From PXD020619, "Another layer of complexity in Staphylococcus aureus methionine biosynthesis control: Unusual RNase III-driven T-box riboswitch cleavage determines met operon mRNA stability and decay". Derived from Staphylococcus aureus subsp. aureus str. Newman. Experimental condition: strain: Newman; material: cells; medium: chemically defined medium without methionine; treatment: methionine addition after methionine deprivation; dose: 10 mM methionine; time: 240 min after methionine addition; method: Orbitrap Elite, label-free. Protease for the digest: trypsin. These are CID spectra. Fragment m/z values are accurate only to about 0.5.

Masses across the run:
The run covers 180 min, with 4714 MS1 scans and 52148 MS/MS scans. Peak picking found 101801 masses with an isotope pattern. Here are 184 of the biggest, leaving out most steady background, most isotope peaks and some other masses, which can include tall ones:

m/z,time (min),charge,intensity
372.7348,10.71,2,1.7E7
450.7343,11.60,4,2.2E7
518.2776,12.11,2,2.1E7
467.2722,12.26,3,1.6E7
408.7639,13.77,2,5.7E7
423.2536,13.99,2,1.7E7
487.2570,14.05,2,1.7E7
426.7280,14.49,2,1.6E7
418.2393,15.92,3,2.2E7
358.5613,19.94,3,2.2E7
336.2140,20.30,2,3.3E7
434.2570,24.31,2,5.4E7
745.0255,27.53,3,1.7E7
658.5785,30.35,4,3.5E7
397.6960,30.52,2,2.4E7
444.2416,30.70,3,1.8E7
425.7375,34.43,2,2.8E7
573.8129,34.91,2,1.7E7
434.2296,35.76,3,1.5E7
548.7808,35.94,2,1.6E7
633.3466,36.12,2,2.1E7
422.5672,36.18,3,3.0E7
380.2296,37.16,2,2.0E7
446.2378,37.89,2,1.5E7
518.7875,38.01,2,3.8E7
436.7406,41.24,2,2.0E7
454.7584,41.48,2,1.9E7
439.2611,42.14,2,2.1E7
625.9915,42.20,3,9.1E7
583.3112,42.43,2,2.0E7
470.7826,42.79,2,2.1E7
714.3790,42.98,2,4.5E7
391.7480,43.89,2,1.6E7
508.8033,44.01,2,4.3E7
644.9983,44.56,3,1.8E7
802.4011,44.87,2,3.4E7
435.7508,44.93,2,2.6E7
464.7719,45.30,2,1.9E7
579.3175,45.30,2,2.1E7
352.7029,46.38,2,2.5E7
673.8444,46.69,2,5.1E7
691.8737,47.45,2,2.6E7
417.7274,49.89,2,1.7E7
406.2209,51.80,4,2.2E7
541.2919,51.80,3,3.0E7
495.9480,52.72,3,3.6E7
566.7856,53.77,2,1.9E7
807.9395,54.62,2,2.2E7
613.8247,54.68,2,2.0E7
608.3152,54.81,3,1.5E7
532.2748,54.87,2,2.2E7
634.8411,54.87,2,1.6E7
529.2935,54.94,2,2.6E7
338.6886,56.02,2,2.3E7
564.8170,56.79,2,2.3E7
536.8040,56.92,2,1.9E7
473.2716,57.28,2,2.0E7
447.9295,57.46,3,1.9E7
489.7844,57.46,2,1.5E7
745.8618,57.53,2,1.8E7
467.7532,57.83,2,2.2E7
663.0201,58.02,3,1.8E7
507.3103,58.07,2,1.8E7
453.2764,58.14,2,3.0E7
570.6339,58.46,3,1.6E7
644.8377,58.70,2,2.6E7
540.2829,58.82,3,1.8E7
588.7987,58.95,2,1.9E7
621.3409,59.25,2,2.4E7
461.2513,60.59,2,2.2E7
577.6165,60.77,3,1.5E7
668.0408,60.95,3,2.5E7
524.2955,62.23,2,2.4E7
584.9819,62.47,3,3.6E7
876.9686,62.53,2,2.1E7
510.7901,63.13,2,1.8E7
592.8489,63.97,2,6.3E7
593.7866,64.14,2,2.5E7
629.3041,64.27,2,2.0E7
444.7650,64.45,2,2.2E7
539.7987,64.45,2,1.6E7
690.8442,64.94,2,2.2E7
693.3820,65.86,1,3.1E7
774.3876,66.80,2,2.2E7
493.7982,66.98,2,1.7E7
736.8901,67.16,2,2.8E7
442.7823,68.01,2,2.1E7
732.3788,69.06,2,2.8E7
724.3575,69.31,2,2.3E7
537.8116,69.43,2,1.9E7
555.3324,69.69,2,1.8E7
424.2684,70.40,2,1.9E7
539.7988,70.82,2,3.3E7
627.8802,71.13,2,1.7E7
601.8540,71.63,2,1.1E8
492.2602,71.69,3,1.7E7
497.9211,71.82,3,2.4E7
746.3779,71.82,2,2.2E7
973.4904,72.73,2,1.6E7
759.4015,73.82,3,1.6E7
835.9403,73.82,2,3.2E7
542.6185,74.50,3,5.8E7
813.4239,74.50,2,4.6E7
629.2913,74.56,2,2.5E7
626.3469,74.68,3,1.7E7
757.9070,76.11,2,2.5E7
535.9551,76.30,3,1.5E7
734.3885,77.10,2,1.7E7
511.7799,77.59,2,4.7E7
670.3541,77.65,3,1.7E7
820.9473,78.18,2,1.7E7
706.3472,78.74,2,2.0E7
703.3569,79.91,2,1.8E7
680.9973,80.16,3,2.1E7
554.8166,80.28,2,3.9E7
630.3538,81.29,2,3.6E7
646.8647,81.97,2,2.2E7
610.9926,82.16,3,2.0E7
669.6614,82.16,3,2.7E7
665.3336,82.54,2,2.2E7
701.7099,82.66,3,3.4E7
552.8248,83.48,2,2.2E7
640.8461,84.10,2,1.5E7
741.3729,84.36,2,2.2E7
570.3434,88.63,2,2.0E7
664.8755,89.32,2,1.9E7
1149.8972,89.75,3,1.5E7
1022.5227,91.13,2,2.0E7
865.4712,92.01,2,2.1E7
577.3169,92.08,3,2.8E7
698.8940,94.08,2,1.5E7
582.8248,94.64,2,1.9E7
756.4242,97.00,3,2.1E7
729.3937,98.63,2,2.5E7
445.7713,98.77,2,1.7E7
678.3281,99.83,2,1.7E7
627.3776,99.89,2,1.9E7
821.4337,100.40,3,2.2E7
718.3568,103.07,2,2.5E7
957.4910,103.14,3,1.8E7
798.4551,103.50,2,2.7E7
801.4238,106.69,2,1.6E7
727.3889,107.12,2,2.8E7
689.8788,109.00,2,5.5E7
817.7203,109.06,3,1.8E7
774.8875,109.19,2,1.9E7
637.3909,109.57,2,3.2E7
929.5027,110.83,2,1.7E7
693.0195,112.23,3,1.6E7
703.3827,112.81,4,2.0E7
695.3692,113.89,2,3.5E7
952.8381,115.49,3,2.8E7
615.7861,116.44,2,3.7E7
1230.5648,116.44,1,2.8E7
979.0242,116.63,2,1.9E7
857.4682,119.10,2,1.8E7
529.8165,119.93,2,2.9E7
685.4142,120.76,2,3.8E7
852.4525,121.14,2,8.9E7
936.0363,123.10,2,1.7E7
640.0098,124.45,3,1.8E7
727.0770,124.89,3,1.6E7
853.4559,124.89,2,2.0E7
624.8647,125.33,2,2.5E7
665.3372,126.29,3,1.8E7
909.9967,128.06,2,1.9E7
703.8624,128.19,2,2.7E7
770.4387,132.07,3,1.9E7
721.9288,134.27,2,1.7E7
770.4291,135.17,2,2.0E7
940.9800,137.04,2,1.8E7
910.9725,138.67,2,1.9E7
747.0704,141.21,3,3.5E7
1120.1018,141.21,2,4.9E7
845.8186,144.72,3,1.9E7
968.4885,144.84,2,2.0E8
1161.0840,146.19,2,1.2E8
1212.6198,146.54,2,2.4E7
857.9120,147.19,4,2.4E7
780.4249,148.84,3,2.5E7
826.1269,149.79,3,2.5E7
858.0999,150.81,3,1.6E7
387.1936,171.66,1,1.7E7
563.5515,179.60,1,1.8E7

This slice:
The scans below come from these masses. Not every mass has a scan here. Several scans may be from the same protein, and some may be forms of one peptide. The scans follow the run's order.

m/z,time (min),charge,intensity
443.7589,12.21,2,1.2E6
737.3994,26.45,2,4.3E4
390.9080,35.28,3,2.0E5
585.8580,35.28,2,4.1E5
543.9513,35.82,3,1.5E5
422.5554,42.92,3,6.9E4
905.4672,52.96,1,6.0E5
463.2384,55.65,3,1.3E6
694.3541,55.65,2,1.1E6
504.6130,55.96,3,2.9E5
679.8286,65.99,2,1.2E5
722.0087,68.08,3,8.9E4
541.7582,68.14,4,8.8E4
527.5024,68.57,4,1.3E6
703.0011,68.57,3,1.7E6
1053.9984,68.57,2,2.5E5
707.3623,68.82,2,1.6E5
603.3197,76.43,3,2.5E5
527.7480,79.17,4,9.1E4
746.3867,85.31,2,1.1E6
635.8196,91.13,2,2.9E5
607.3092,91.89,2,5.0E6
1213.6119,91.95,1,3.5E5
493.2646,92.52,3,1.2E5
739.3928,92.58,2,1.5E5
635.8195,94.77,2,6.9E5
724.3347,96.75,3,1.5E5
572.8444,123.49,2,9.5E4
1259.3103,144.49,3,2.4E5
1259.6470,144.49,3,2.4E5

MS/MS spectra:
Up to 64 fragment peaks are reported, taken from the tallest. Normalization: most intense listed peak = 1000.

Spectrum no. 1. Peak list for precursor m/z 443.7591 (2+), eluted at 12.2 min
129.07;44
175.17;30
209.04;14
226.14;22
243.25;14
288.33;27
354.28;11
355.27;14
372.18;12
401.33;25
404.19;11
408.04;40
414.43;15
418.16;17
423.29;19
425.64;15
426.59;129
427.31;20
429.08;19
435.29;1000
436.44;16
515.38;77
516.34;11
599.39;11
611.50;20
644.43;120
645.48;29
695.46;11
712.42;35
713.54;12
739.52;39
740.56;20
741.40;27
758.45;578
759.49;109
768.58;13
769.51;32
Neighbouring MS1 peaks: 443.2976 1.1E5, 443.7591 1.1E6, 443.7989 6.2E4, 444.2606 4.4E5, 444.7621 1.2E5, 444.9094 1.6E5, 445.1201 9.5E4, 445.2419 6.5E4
Suggested sequence: KNENLLR (99%)
Protein: Acetate kinase (ackA, A6QHP5)
Peak annotations:
y1	175.17
b2-NH3	226.14
y2	288.33
y3	401.33
y4	515.38
y4 isotope	516.34
b5	599.39
y5	644.43
y5 isotope	645.48
b6	712.42
b6 isotope	713.54
y6-NH3	741.40
y6	758.45
y6 isotope	759.49

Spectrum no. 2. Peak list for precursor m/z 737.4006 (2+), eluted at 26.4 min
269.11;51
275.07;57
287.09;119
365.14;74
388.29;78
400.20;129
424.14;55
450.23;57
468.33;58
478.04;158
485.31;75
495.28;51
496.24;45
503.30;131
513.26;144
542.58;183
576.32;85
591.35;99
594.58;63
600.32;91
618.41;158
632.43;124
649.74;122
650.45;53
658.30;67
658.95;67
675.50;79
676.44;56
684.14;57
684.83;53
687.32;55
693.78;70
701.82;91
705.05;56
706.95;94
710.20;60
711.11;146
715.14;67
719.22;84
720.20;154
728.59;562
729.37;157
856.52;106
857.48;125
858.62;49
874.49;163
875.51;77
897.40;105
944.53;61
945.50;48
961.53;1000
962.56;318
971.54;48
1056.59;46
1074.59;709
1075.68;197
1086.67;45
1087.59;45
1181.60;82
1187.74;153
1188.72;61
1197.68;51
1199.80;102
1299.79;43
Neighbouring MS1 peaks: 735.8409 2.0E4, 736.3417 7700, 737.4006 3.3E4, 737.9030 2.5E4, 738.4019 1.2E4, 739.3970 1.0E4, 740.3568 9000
Suggested sequence: ASQILSQQDDIKK (99%)
Protein: Type I restriction enzyme endonuclease subunit (hsdR, A0A0H3K5Q7)
Peak annotations:
b3-H2O	269.11
b3	287.09
y3	388.29
b4	400.20
b5-H2O	495.28
y4	503.30
b5	513.26
y10++	594.58
b6	600.32
y5	618.41
y11++	658.30
y12++	701.82
prec-H2O++	728.59
b8	856.52
y7-NH3	857.48
y7-NH3 isotope	858.62
y7	874.49
y7 isotope	875.51
y8-NH3	944.53
y8	961.53
y8 isotope	962.56
b9	971.54
y9-H2O	1056.59
y9	1074.59
y9 isotope	1075.68
b10	1086.67
b11-H2O	1181.60
y10	1187.74
y10 isotope	1188.72
a12	1299.79

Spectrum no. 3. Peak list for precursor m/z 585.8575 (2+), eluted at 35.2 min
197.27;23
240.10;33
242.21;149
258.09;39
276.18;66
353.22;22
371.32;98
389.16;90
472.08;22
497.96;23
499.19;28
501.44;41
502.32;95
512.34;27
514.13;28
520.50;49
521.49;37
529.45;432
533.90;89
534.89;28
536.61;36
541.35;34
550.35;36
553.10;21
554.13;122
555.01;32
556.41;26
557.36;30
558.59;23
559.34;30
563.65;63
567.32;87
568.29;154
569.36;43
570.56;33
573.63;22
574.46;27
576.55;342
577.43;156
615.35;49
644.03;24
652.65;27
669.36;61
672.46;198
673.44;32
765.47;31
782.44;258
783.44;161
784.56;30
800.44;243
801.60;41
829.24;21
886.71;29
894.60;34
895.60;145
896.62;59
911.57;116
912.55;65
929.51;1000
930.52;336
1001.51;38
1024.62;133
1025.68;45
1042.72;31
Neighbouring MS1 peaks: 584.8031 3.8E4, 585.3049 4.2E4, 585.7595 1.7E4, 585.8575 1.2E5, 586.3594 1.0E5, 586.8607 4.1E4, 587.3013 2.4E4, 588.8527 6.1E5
Suggested sequence: LKEQGLIIEK (99%)
Protein: Uncharacterized protein (NWMN_2527, A0A0H3KAN0)
Peak annotations:
b2	242.21
y2-H2O	258.09
y2	276.18
b3-H2O	353.22
b3	371.32
y3	389.16
y4	502.32
y9++	529.45
b5	556.41
prec-H2O++	576.55
y5	615.35
b6	669.36
y6	672.46
y6 isotope	673.44
b7-NH3	765.47
b7	782.44
y7	800.44
y7 isotope	801.60
b8	895.60
b8 isotope	896.62
y8-H2O	911.57
y8	929.51
y8 isotope	930.52
b9	1024.62
b9 isotope	1025.68

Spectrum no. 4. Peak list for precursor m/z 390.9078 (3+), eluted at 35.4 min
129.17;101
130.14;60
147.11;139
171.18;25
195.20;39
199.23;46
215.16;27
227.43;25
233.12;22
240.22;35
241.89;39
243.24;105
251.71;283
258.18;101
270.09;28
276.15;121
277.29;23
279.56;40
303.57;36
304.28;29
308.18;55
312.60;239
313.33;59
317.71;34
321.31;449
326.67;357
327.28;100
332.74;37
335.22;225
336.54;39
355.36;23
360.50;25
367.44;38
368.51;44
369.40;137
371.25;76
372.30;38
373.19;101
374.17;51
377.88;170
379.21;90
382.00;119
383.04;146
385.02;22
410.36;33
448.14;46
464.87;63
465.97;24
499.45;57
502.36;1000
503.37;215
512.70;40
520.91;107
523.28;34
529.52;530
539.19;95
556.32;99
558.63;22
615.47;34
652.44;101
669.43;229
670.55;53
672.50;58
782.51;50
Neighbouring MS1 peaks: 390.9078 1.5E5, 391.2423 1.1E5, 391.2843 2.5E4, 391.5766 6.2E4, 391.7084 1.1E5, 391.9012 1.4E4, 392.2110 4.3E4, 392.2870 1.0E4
The same neutral mass as scan 3, at another charge and at about the same time. Recurring here: that scan's b5, b6, b7, y2, y4, y5, y6 and y9++.
Suggested sequence: LKEQGLIIEK (99%)
Protein: Uncharacterized protein (NWMN_2527, A0A0H3KAN0)
Peak annotations:
y1-H2O	129.17
y1	147.11
y4++	251.71
y2-H2O	258.18
y2	276.15
y5++	308.18
b6-H2O++ or b6-NH3++	326.67
b6++	335.22
b4	499.45
y4	502.36
y4 isotope	503.37
y9++	529.52
b5	556.32
y5	615.47
b6	669.43
b6 isotope	670.55
y6	672.50
b7	782.51

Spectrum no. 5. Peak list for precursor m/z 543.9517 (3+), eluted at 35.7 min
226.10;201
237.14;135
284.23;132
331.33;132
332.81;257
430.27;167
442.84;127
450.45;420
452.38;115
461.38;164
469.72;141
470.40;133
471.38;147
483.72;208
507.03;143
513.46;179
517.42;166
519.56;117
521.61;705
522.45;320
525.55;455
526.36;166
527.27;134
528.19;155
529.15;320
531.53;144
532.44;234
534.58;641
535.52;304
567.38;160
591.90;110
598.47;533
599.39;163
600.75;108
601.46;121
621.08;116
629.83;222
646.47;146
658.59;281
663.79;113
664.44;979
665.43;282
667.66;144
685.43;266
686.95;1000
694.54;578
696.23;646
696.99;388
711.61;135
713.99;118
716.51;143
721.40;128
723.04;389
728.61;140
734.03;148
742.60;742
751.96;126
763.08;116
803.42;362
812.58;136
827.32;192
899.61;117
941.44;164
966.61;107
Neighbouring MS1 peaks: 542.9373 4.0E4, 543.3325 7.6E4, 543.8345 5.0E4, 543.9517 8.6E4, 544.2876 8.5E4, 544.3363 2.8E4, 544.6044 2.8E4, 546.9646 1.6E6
Suggested sequence: [Carbamidomethyl]-GKEGFINYPHSPVK (45%) or GK[Carbamidomethyl]EGFINYPHSPVK (25%)
The fragments leave the site open.
Protein: Acetate kinase (ackA, A6QHP5), if the peptide is right
Peak annotations, assuming the first:
b2-NH3	226.10
y6++	332.81
y4	430.27
y8++	471.38
b8++	483.72
y9++	528.19
b9++	532.44
y5	567.38
b10++	600.75
y11++	629.83
y6	664.44
y6 isotope	665.43
y12++	694.54
b13++	742.60
b7	803.42
y7	827.32
y8	941.44
b8	966.61

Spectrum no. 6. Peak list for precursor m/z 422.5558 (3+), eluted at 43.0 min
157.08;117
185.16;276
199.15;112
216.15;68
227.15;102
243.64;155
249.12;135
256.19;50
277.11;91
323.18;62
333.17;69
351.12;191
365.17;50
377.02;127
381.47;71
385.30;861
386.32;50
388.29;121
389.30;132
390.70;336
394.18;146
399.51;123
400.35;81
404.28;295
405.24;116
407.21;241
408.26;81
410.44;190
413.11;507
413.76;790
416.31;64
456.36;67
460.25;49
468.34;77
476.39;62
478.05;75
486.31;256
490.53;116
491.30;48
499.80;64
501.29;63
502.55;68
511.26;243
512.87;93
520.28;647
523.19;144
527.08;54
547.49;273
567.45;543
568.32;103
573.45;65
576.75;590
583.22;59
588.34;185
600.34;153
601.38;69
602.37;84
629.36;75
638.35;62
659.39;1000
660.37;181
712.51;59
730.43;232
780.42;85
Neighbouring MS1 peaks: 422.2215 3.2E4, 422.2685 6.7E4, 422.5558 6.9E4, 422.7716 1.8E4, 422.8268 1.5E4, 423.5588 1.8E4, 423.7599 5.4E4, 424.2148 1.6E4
Suggested sequence: ILDHADDPTLR (99%)
Protein: Type I restriction enzyme endonuclease subunit (hsdR, A0A0H3K5Q7)
Peak annotations:
y1-H2O	157.08
a2	199.15
b2	227.15
y4++	243.64
b6++	333.17
y10+++ or y7-H2O++	385.30
y3	389.30
b7++	390.70
y7++	394.18
y4-H2O	468.34
y4	486.31
y9++	520.28
y10++	576.75
b7	780.42

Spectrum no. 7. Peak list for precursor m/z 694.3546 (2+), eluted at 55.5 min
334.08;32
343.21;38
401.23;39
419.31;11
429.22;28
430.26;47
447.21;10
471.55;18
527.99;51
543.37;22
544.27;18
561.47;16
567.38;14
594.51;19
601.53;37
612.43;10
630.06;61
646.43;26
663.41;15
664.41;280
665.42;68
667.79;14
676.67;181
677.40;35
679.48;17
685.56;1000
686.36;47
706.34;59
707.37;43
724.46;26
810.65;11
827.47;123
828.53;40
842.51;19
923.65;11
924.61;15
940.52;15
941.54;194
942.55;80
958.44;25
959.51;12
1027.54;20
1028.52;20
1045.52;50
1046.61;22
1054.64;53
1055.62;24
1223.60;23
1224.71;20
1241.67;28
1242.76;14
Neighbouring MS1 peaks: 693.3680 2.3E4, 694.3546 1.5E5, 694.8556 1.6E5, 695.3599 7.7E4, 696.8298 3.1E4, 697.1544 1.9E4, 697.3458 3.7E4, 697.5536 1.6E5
Suggested sequence: EGFINYPHSPVK (99%)
Protein: Acetate kinase (ackA, A6QHP5)
Peak annotations:
b3	334.08
y3	343.21
b4-H2O	429.22
y4	430.26
y9++	527.99
b5-H2O	543.37
y5	567.38
y10++	601.53
y11++	630.06
y6-H2O	646.43
y6	664.41
y6 isotope	665.42
prec-H2O++	685.56
b6-H2O	706.34
b6	724.46
y7	827.47
y7 isotope	828.53
y8	941.54
y8 isotope	942.55
b8	958.44
b8 isotope	959.51
b9-H2O	1027.54
b9	1045.52
b9 isotope	1046.61
y9	1054.64
y9 isotope	1055.62
b11-H2O	1223.60
b11-H2O isotope	1224.71

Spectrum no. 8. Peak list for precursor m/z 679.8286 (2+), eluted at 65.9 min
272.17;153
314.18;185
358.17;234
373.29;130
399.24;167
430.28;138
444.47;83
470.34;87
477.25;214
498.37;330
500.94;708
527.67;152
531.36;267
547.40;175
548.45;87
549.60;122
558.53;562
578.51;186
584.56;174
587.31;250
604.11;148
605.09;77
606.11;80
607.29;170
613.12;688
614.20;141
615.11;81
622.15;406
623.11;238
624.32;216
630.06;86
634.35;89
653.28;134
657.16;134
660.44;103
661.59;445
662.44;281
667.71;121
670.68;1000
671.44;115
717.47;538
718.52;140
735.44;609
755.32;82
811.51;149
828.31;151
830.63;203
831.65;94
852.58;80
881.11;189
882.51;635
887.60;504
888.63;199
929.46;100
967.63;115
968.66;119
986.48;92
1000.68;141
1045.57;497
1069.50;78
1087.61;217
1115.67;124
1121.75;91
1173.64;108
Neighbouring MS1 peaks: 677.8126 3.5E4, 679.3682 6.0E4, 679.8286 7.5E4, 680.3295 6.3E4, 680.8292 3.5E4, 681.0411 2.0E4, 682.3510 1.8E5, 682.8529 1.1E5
Suggested sequence: NAQYFGFTGTPR (99%)
Protein: Type I restriction enzyme endonuclease subunit (hsdR, A0A0H3K5Q7)
Peak annotations:
y2	272.17
b3	314.18
y3	373.29
y4	430.28
b4	477.25
y5	531.36
y10++	587.31
b5-NH3	607.29
b5	624.32
y6-H2O	660.44
prec-H2O++	670.68
y7	735.44
b7	828.31
y8	882.51
b8	929.46
b9	986.48
y9	1045.57
b10-H2O	1069.50
b10	1087.61
y10	1173.64

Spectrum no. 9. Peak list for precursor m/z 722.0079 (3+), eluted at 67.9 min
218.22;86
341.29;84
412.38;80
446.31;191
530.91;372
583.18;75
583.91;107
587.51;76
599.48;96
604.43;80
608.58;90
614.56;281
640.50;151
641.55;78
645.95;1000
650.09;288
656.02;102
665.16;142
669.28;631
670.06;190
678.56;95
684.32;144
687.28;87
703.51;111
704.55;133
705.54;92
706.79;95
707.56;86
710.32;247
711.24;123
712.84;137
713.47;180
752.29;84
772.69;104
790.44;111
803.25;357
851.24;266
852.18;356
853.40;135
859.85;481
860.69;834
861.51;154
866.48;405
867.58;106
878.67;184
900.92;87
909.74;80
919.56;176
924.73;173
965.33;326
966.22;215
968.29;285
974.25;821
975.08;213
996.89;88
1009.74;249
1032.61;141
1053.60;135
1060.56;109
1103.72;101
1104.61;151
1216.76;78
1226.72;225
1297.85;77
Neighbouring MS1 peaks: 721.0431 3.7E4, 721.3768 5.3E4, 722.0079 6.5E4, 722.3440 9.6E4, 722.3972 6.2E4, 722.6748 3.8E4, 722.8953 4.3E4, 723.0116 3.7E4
Suggested sequence: NDSKDFFLHH[Carbamidomethyl]GFTDVEAK (85%)
Protein: Uncharacterized N-acetyltransferase SAV1176 (SAV1176, Q931T2) (or a close relative)
Peak annotations:
y2	218.22
y4	446.31
y9++	530.91
y10++	599.48
y16+++	645.95
b10++	650.09
y11++	656.02
b11-H2O++	669.28
b11++	678.56
y17+++	684.32
b12++	752.29
y13++	803.25
b14++	859.85
y14++	860.69
y8	866.48
y8 isotope	867.58
b15++	909.74
y15++	924.73
b16-H2O++ or b16-NH3++	965.33
y16++	968.29
b16++	974.25
b17++	1009.74
y9	1060.56
b9	1104.61

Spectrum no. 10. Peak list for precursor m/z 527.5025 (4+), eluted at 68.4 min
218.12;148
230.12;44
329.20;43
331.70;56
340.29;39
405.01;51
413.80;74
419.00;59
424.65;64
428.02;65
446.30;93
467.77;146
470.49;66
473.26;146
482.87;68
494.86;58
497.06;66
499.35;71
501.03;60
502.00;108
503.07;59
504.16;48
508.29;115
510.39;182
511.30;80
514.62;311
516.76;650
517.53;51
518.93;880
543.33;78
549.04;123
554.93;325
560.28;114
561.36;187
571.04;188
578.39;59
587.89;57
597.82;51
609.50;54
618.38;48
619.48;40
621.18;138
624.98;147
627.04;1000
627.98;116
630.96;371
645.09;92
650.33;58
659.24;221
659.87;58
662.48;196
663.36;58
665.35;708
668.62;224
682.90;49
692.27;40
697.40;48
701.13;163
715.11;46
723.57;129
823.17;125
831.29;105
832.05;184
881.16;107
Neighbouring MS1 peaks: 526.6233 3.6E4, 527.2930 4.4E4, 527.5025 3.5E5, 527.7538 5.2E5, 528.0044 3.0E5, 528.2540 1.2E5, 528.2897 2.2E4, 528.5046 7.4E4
Relative to scan 9, this peptide measures about 57.02 Da lighter. The peaks in common include that scan's y2 and y4. Shifted by that mass, divided by the ion's charge: that scan's b12++ to 723.57, b14++ to 831.29, b15++ to 881.16, y10++ to 571.04, y17+++ to 665.35.
Suggested sequence: NDSKDFFLHHGFTDVEAK (99%)
Protein: Uncharacterized N-acetyltransferase SAV1176 (SAV1176, Q931T2) (or a close relative)
Peak annotations:
y2	218.12
b2	230.12
y4	446.30
y12+++	467.77
b14+++ or y14+++	554.93
b5	560.28
y5	561.36
y10++	571.04
y16+++ or y11++	627.04
b16+++	630.96
y6	662.48
y6 isotope	663.36
y17+++	665.35
y12++	701.13
b12++	723.57
b14++	831.29
b15++	881.16

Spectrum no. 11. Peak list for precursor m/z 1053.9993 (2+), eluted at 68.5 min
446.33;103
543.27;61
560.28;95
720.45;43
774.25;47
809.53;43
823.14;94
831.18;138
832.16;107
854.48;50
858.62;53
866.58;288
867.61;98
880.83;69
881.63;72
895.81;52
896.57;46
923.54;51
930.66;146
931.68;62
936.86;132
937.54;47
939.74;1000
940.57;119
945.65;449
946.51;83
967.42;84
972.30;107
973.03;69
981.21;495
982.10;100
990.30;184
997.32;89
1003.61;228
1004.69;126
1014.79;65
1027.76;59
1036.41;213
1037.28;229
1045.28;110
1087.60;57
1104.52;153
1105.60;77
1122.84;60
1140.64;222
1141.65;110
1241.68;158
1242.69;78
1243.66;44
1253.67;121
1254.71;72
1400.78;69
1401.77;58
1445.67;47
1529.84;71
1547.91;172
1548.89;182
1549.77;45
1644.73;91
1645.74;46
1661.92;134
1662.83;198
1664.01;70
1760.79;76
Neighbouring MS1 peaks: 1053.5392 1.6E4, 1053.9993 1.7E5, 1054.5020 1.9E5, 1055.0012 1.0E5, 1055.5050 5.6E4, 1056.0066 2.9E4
Compared with scan 9, this peptide measures about 57.02 Da lighter. The peaks in common include scan 9's b9, y4 and y8. Moved by the same mass, divided by the ion's charge: scan 9's b16++ to 945.65, b17++ to 981.21, y9 to 1003.61, y16++ to 939.74.
Suggested sequence: NDSKDFFLHHGFTDVEAK (99%)
Protein: Uncharacterized N-acetyltransferase SAV1176 (SAV1176, Q931T2) (or a close relative)
Peak annotations:
y4	446.33
b5-NH3	543.27
b5	560.28
y7	809.53
b7	854.48
y8	866.58
y8 isotope	867.61
y16-H2O++	930.66
y16++	939.74
b16++	945.65
b8	967.42
b17++	981.21
y17++	997.32
y9	1003.61
y9 isotope	1004.69
prec-H2O++	1045.28
b9-NH3	1087.60
b9	1104.52
b9 isotope	1105.60
y10	1140.64
y10 isotope	1141.65
b10	1241.68
b10 isotope	1242.69
y11	1253.67
y11 isotope	1254.71
y12	1400.78
y12 isotope	1401.77
b12	1445.67
y13	1547.91
y13 isotope	1548.89
b14-NH3 or y14-H2O	1644.73
b14	1661.92
y14	1662.83
y14 isotope	1664.01
b15	1760.79

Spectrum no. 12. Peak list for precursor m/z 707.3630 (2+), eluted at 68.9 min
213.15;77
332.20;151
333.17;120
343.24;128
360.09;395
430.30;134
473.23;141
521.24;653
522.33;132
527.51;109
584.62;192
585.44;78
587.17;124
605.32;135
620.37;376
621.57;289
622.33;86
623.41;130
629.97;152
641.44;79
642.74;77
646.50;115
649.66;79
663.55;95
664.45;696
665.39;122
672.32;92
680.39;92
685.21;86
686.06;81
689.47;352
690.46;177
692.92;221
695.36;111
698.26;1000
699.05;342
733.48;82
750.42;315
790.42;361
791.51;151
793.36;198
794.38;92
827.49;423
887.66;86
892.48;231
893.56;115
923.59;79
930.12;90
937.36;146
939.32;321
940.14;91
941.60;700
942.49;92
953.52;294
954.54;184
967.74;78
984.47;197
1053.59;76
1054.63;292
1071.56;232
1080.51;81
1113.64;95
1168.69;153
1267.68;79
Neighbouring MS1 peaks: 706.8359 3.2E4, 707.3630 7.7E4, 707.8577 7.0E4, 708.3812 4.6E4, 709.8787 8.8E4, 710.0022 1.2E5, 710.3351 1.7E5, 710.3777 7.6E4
Relative to scan 7, the neutral mass is about 26.02 Da heavier. Recurring here: that scan's y3, y4, y6, y7, y8, y9 and y11++. Shifted by that mass: scan 7's b3 to 360.09, b6 to 750.42, b8 to 984.47, b9 to 1071.56.
Suggested sequence: [Delta:H(2)C(2)]-EGFINYPHSPVK (90%)
Protein: Acetate kinase (ackA, A6QHP5)
Peak annotations:
b2	213.15
a3	332.20
y3	343.24
b3	360.09
y4	430.30
b4	473.23
y11++	629.97
y6	664.45
y6 isotope	665.39
prec-H2O++	698.26
b6-NH3	733.48
b6	750.42
y7	827.49
y8-H2O	923.59
y8	941.60
y8 isotope	942.49
b8	984.47
b9-H2O	1053.59
y9	1054.63
b9	1071.56
b10	1168.69
b11	1267.68

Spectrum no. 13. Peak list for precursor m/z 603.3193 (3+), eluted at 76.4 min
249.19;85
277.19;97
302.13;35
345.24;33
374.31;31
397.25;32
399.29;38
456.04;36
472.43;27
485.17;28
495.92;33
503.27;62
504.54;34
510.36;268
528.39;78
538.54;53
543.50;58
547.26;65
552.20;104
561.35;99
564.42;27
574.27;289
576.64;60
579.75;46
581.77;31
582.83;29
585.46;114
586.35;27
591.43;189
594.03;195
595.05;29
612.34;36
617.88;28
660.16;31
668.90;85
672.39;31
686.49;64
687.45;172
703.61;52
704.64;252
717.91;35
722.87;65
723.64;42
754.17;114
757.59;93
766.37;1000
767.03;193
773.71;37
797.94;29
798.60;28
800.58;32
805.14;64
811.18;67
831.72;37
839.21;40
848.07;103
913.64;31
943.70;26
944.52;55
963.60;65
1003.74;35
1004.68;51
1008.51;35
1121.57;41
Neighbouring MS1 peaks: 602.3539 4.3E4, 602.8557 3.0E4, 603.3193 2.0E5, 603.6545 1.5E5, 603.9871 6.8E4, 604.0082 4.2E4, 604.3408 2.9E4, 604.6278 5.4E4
Suggested sequence: LYSTDKGDQLIAELNK (99%)
Protein: Uncharacterized protein (NWMN_2527, A0A0H3KAN0)
Peak annotations:
a2	249.19
b2	277.19
y3	374.31
y4	503.27
a5 or b10-H2O++	552.20
b10++	561.35
y5	574.27
b11++	617.88
y12++	672.39
y6	687.45
b13++	717.91
y13++	722.87
y14-H2O++	757.59
y14++	766.37
y7	800.58
y15++	848.07
b9	1008.51
b10	1121.57

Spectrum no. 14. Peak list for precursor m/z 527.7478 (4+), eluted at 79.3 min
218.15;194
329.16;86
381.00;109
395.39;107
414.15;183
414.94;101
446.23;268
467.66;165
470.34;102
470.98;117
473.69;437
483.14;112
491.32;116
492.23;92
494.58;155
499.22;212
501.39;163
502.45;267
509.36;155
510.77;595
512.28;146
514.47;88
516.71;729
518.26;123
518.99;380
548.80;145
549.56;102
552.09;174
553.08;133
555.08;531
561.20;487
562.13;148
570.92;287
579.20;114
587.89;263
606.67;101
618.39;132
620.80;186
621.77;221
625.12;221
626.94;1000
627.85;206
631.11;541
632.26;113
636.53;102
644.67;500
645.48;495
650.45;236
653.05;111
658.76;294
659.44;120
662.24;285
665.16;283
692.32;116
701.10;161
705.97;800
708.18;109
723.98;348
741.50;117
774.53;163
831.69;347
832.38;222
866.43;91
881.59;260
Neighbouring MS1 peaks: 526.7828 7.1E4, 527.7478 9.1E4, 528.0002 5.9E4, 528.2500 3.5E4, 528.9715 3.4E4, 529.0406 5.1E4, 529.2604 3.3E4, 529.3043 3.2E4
Against scan 10, the neutral mass is about 0.98 Da heavier. The peaks in common include that scan's b12++, b15++, b16+++, y2, y6, y10++ and y12++.
Suggested sequence: N[Deamidated]DSKDFFLHHGFTDVEAK (75%)
Protein: Uncharacterized N-acetyltransferase SAV1176 (SAV1176, Q931T2) (or a close relative), if the peptide is right
Peak annotations:
y2	218.15
y4 or b4	446.23
y9++	502.45
y13+++ or b13+++	516.71
y14+++ or b14+++	555.08
y5 or b5	561.20
y10++	570.92
b10++	621.77
y16+++ or y11++	626.94
b16+++	631.11
b11++	650.45
y6	662.24
y12++	701.10
b6	708.18
b12++	723.98
y13++ or b13++	774.53
b14++ or y14++	831.69
y8	866.43
b15++	881.59

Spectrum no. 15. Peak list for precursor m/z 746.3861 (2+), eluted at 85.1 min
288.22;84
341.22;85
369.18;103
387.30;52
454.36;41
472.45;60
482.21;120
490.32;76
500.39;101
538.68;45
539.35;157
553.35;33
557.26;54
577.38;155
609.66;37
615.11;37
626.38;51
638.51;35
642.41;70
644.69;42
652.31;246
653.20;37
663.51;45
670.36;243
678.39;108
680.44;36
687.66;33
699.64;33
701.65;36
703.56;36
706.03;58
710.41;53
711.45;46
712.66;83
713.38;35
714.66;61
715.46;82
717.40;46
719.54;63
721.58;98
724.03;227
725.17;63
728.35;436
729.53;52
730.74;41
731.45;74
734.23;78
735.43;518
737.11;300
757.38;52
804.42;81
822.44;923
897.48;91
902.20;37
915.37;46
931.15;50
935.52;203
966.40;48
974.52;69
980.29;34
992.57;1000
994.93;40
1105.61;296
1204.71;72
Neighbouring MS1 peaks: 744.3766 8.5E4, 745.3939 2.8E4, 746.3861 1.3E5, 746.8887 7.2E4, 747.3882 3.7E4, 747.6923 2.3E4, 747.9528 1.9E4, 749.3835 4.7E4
Suggested sequence: ESGLLGLSGTSSDLR (99%)
Protein: Acetate kinase (ackA, A6QHP5)
Peak annotations:
y2	288.22
b4-H2O	369.18
b4	387.30
b5-H2O	482.21
y4	490.32
b5	500.39
b6-H2O	539.35
y11++	553.35
b6	557.26
y5	577.38
y13++	638.51
a7	642.41
b7-H2O	652.31
b7-H2O isotope	653.20
b7	670.36
y6	678.39
y7-H2O	717.40
y7	735.43
prec-H2O++	737.11
b8	757.38
y8-H2O	804.42
y8	822.44
b10-H2O	897.48
y9	935.52
y10	992.57
y11	1105.61
b13	1204.71

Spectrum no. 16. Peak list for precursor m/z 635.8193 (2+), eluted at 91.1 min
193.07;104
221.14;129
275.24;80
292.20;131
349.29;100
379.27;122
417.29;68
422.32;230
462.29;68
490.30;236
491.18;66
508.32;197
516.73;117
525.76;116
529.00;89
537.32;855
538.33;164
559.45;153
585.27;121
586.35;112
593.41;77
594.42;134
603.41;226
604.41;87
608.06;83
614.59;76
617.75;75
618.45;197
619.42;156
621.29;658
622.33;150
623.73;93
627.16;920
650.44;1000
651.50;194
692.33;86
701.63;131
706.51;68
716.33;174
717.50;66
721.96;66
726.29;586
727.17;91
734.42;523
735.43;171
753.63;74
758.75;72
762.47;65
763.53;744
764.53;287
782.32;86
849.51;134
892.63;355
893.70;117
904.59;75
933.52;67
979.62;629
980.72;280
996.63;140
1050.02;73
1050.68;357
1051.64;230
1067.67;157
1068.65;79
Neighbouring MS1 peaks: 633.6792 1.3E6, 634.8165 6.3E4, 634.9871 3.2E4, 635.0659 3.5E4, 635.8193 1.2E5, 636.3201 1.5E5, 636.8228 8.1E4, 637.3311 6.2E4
Suggested sequence: not identified

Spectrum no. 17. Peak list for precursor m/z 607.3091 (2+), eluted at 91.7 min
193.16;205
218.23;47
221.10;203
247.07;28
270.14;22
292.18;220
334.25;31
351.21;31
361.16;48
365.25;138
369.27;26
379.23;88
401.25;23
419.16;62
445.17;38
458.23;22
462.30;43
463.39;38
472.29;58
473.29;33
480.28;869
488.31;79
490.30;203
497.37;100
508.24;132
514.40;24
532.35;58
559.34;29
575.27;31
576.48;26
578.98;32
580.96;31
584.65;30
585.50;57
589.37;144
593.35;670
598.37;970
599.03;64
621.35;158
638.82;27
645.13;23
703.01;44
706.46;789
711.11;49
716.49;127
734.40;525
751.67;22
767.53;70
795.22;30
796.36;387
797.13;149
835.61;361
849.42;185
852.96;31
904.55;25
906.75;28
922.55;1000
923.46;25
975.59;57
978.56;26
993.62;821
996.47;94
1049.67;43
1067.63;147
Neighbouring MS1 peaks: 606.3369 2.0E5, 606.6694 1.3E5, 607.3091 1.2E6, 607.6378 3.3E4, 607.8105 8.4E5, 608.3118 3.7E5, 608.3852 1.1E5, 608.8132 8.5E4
Suggested sequence: GYASELIDFAK (99%)
Protein: Uncharacterized N-acetyltransferase SAV1176 (SAV1176, Q931T2) (or a close relative)
Peak annotations:
a2	193.16
y2	218.23
b2	221.10
b3	292.18
a4	351.21
b4-H2O	361.16
y3	365.25
b4	379.23
y4-H2O	462.30
y4	480.28
b5-H2O	490.30
y9++	497.37
b5	508.24
y5-H2O	575.27
y10++	578.98
y5	593.35
prec-H2O++	598.37
b6	621.35
y6	706.46
b7-H2O	716.49
b7	734.40
y7	835.61
b8	849.42
y8-H2O	904.55
y8	922.55
y8 isotope	923.46
y9-H2O	975.59
b9-H2O	978.56
y9	993.62
b9	996.47
b10-H2O	1049.67
b10	1067.63

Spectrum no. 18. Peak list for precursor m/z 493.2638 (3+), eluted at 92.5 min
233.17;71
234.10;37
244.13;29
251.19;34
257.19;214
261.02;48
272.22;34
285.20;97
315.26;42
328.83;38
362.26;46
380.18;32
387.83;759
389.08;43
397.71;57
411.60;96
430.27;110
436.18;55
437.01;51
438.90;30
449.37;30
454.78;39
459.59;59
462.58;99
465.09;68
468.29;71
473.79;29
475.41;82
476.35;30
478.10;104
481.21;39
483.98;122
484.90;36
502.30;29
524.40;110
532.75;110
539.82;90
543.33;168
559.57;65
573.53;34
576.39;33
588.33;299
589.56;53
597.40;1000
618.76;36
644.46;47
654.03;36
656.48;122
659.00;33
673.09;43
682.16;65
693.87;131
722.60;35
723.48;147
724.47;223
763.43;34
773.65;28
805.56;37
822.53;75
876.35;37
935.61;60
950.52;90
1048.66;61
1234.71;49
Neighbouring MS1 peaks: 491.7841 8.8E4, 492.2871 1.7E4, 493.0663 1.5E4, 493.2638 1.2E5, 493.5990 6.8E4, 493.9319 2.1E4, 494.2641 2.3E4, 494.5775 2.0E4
Suggested sequence: [Carbamidomethyl]-NIEGHDVLLWKP (85%)
Protein: Uncharacterized N-acetyltransferase SAV1176 (SAV1176, Q931T2) (or a close relative)
Peak annotations:
y2	244.13
a2	257.19
y4++	272.22
b2	285.20
y5++	328.83
b6++	362.26
b7++	411.60
y3	430.27
b8++	468.29
y9++	532.75
y4	543.33
y10-H2O++	588.33
y10++	597.40
y11++	654.03
y5	656.48
b11++	682.16
b6	723.48
b7	822.53
b8	935.61
b9	1048.66
b10	1234.71

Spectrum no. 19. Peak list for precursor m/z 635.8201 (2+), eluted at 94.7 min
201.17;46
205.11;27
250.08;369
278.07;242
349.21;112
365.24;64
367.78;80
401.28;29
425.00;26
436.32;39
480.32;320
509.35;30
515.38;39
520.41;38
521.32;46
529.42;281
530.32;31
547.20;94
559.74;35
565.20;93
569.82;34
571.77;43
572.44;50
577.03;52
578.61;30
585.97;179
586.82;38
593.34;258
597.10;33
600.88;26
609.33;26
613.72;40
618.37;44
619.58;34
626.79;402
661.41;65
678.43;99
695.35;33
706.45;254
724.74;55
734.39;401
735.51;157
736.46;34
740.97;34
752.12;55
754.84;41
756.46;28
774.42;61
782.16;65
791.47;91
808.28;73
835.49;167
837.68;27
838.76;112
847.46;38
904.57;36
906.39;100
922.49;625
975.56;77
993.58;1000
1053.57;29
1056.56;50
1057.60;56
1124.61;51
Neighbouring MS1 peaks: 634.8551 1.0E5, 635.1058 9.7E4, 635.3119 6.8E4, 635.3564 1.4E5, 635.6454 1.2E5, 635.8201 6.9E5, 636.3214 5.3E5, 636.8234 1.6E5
Against scan 17, this peptide measures about 57.02 Da heavier. Shared peaks include scan 17's y3, y4, y5, y6, y7, y8 and y9. Shifted by that mass: that scan's b2 to 278.07, b3 to 349.21, b4 to 436.32, b5 to 565.20, b6 to 678.43.
Suggested sequence: [Carbamidomethyl]-GYASELIDFAK (70%)
Protein: Uncharacterized N-acetyltransferase SAV1176 (SAV1176, Q931T2) (or a close relative), if the peptide is right
Peak annotations:
y2-NH3	201.17
a2	250.08
b2	278.07
b3	349.21
y3	365.24
b4	436.32
y4	480.32
b5-H2O	547.20
b5	565.20
y5	593.34
prec-H2O++	626.79
b6	678.43
y6	706.45
b7	791.47
y7	835.49
y8-H2O	904.57
b8	906.39
y8	922.49
y9-H2O	975.56
y9	993.58
b9	1053.57
b10	1124.61

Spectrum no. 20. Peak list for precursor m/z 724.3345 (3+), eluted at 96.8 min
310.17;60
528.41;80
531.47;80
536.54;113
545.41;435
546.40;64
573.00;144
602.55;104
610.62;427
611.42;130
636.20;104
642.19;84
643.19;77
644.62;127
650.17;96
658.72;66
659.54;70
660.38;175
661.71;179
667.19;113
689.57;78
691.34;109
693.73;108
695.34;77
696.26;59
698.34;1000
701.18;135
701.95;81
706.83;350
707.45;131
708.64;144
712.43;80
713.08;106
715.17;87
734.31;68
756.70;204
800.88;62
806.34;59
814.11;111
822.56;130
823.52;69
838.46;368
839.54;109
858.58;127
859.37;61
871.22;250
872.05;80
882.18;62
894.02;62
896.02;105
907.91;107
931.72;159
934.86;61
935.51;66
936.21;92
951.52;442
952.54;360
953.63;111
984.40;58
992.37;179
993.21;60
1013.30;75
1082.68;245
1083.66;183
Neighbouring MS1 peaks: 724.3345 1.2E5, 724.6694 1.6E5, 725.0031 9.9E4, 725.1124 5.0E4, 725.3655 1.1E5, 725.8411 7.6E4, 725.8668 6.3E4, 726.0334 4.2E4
Suggested sequence: STNKNDYEHMLFYFAYK (99%)
Protein: Uncharacterized protein (NWMN_2527, A0A0H3KAN0)
Peak annotations:
y2	310.17
y4	528.41
b9-H2O++	536.54
b9++ or b5	545.41
y9++	610.62
b6	660.38
y5	691.34
y11++	756.70
b7-NH3	806.34
y12++	814.11
b13++	822.56
y6	838.46
y6 isotope	839.54
y13++	871.22
b14++	896.02
b15++	931.72
y7	951.52
y15++	992.37
b16++	1013.30
y8	1082.68
y8 isotope	1083.66

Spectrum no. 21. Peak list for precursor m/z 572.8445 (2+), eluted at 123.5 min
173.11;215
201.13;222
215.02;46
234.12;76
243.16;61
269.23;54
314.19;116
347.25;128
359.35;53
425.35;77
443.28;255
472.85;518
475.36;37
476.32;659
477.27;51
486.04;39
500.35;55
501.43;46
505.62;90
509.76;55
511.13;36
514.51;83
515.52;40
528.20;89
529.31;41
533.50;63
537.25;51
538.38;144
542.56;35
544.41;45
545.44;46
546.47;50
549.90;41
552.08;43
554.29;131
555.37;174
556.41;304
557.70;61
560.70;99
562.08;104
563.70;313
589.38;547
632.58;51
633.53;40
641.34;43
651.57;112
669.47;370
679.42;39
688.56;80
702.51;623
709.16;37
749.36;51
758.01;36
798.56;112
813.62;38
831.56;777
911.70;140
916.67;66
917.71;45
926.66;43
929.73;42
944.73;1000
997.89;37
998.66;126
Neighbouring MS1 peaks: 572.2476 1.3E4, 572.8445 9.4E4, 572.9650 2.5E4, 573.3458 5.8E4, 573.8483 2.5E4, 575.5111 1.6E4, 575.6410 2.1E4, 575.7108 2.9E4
Suggested sequence: SLLEILEISK (99%)
Protein: Uncharacterized protein (NWMN_2527, A0A0H3KAN0)
Peak annotations:
a2	173.11
b2	201.13
y2	234.12
b3	314.19
y3	347.25
b4-H2O	425.35
b4	443.28
y8++	472.85
y4	476.32
y4 isotope	477.27
b5-H2O	538.38
b5	556.41
prec-H2O++	563.70
y5	589.38
b6-H2O	651.57
b6	669.47
y6	702.51
b7	798.56
y7-H2O	813.62
y7	831.56
b8	911.70
y8-H2O	926.66
y8	944.73
b9	998.66

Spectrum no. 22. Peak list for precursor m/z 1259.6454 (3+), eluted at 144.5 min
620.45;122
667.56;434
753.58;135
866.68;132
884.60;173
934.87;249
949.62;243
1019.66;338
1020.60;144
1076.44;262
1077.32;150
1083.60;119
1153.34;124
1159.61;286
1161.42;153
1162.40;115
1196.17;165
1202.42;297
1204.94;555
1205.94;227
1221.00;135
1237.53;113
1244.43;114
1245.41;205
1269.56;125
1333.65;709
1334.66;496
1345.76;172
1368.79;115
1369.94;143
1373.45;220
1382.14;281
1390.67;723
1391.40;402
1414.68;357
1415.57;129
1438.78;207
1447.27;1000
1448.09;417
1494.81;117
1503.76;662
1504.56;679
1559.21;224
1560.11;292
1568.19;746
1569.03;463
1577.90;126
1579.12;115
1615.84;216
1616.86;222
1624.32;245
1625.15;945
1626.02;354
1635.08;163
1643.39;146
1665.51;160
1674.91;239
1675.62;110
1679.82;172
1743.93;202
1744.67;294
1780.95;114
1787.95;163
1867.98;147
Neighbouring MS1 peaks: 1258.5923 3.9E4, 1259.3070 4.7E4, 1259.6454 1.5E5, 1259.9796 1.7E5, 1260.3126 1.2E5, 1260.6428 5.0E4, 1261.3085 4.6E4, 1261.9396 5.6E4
Suggested sequence: TAEQVLEILN[Deamidated]KESGLLGLSGTSSDLRDLSEEAESGK (80%) or TAEQVLEILNKESGLLGLSGTSSDLRDLSEEAESGK as its M+1 isotope (10%)
The 1 Da shift has two readings: isotope or deamidation.
Protein: Acetate kinase (ackA, A6QHP5)
Peak annotations, assuming the first:
y6	620.45
y12++	667.56
b8	884.60
y18++	934.87
y9	949.62
y20++	1019.66
y21++	1076.44
y33+++	1159.61
y23++	1161.42
y34+++ or y11-H2O	1202.42
y24++	1204.94
y25++	1269.56
y12	1333.65
y12 isotope	1334.66
y27++	1390.67
b27++	1414.68
y28++	1447.27
y29-H2O++	1494.81
y29++	1503.76
y30++	1568.19
y31-H2O++	1615.84
y31++	1625.15
y32-H2O++	1665.51
b32++	1679.82
b33++	1743.93
y17	1780.95
y18	1867.98

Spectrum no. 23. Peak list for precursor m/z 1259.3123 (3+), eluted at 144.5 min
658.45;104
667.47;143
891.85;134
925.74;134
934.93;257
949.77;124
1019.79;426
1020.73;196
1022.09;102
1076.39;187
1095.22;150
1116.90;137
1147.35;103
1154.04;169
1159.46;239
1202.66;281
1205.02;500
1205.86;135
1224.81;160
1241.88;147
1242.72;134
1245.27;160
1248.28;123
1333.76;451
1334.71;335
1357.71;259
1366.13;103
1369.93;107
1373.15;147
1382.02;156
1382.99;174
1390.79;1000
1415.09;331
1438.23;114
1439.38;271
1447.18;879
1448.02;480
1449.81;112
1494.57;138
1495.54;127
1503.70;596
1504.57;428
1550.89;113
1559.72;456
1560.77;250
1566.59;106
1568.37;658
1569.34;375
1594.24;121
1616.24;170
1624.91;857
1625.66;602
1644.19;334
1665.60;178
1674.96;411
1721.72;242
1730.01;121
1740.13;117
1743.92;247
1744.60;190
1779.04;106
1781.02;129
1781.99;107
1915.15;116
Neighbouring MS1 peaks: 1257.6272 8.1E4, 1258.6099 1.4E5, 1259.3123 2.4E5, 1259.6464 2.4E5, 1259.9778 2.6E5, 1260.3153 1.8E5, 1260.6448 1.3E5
Suggested sequence: TAEQVLEILNKESGLLGLSGTSSDLRDLSEEAESGK (60%)
Protein: Acetate kinase (ackA, A6QHP5), if the peptide is right
Peak annotations:
y12++	667.47
y20++	1019.79
y21++	1076.39
y11-H2O	1202.66
y24++	1205.02
y12	1333.76
y12 isotope	1334.71
y28++	1447.18
y29++	1503.70
b17-NH3	1779.04
y17	1781.02
y17 isotope	1781.99

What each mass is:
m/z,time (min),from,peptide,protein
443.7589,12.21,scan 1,KNENLLR,ackA
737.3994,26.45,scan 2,ASQILSQQDDIKK,hsdR
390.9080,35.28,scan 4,LKEQGLIIEK,Uncharacterized protein (A0A0H3KAN0)
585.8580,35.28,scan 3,LKEQGLIIEK,Uncharacterized protein (A0A0H3KAN0)
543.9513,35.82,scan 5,[Carbamidomethyl]-GKEGFINYPHSPVK (only a guess),"ackA, if the peptide is right"
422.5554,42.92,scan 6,ILDHADDPTLR,hsdR
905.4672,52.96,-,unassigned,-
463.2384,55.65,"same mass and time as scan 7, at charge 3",EGFINYPHSPVK,ackA
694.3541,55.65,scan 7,EGFINYPHSPVK,ackA
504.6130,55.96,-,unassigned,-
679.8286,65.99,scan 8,NAQYFGFTGTPR,hsdR
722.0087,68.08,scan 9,NDSKDFFLHH[Carbamidomethyl]GFTDVEAK,SAV1176 (or a close relative)
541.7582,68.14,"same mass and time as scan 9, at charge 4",NDSKDFFLHH[Carbamidomethyl]GFTDVEAK,SAV1176 (or a close relative)
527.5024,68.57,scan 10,NDSKDFFLHHGFTDVEAK,SAV1176 (or a close relative)
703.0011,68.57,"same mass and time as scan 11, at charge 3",NDSKDFFLHHGFTDVEAK,SAV1176 (or a close relative)
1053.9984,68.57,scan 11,NDSKDFFLHHGFTDVEAK,SAV1176 (or a close relative)
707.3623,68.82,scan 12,[Delta:H(2)C(2)]-EGFINYPHSPVK,ackA
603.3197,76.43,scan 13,LYSTDKGDQLIAELNK,Uncharacterized protein (A0A0H3KAN0)
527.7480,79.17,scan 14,N[Deamidated]DSKDFFLHHGFTDVEAK (uncertain),"SAV1176 (or a close relative), if the peptide is right"
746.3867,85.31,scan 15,ESGLLGLSGTSSDLR,ackA
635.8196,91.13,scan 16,unassigned,-
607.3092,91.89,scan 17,GYASELIDFAK,SAV1176 (or a close relative)
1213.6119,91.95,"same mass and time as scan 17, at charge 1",GYASELIDFAK,SAV1176 (or a close relative)
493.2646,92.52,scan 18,[Carbamidomethyl]-NIEGHDVLLWKP,SAV1176 (or a close relative)
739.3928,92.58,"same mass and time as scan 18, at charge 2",[Carbamidomethyl]-NIEGHDVLLWKP,SAV1176 (or a close relative)
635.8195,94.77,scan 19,[Carbamidomethyl]-GYASELIDFAK (uncertain),"SAV1176 (or a close relative), if the peptide is right"
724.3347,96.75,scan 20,STNKNDYEHMLFYFAYK,Uncharacterized protein (A0A0H3KAN0)
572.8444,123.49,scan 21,SLLEILEISK,Uncharacterized protein (A0A0H3KAN0)
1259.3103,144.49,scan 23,TAEQVLEILNKESGLLGLSGTSSDLRDLSEEAESGK (uncertain),"ackA, if the peptide is right"
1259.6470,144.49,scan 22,TAEQVLEILN[Deamidated]KESGLLGLSGTSSDLRDLSEEAESGK (uncertain),ackA

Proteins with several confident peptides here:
- Scans 1, 7, 12, 15 and 22: 4 peptides of Acetate kinase (ackA, A6QHP5). These scans cover residues 259-294, 357-363 and 366-377 of its 400 residues. Scans 5 and 23 may belong here too.
- Scans 2, 6 and 8: 3 peptides of Type I restriction enzyme endonuclease subunit (hsdR, A0A0H3K5Q7). These scans cover residues 280-292, 390-401 and 816-826 of its 929 residues.
- Scans 3, 4, 13, 20 and 21: 4 peptides of Uncharacterized protein (NWMN_2527, A0A0H3KAN0). These scans cover residues 2-18, 54-63, 73-82 and 93-108 of its 151 residues.
- Scans 9, 10, 11, 17 and 18: 3 peptides of Uncharacterized N-acetyltransferase SAV1176 (SAV1176, Q931T2). These scans cover residues 95-105 and 117-146 of its 148 residues. Each could also come from a close relative. Scans 14 and 19 may belong here too.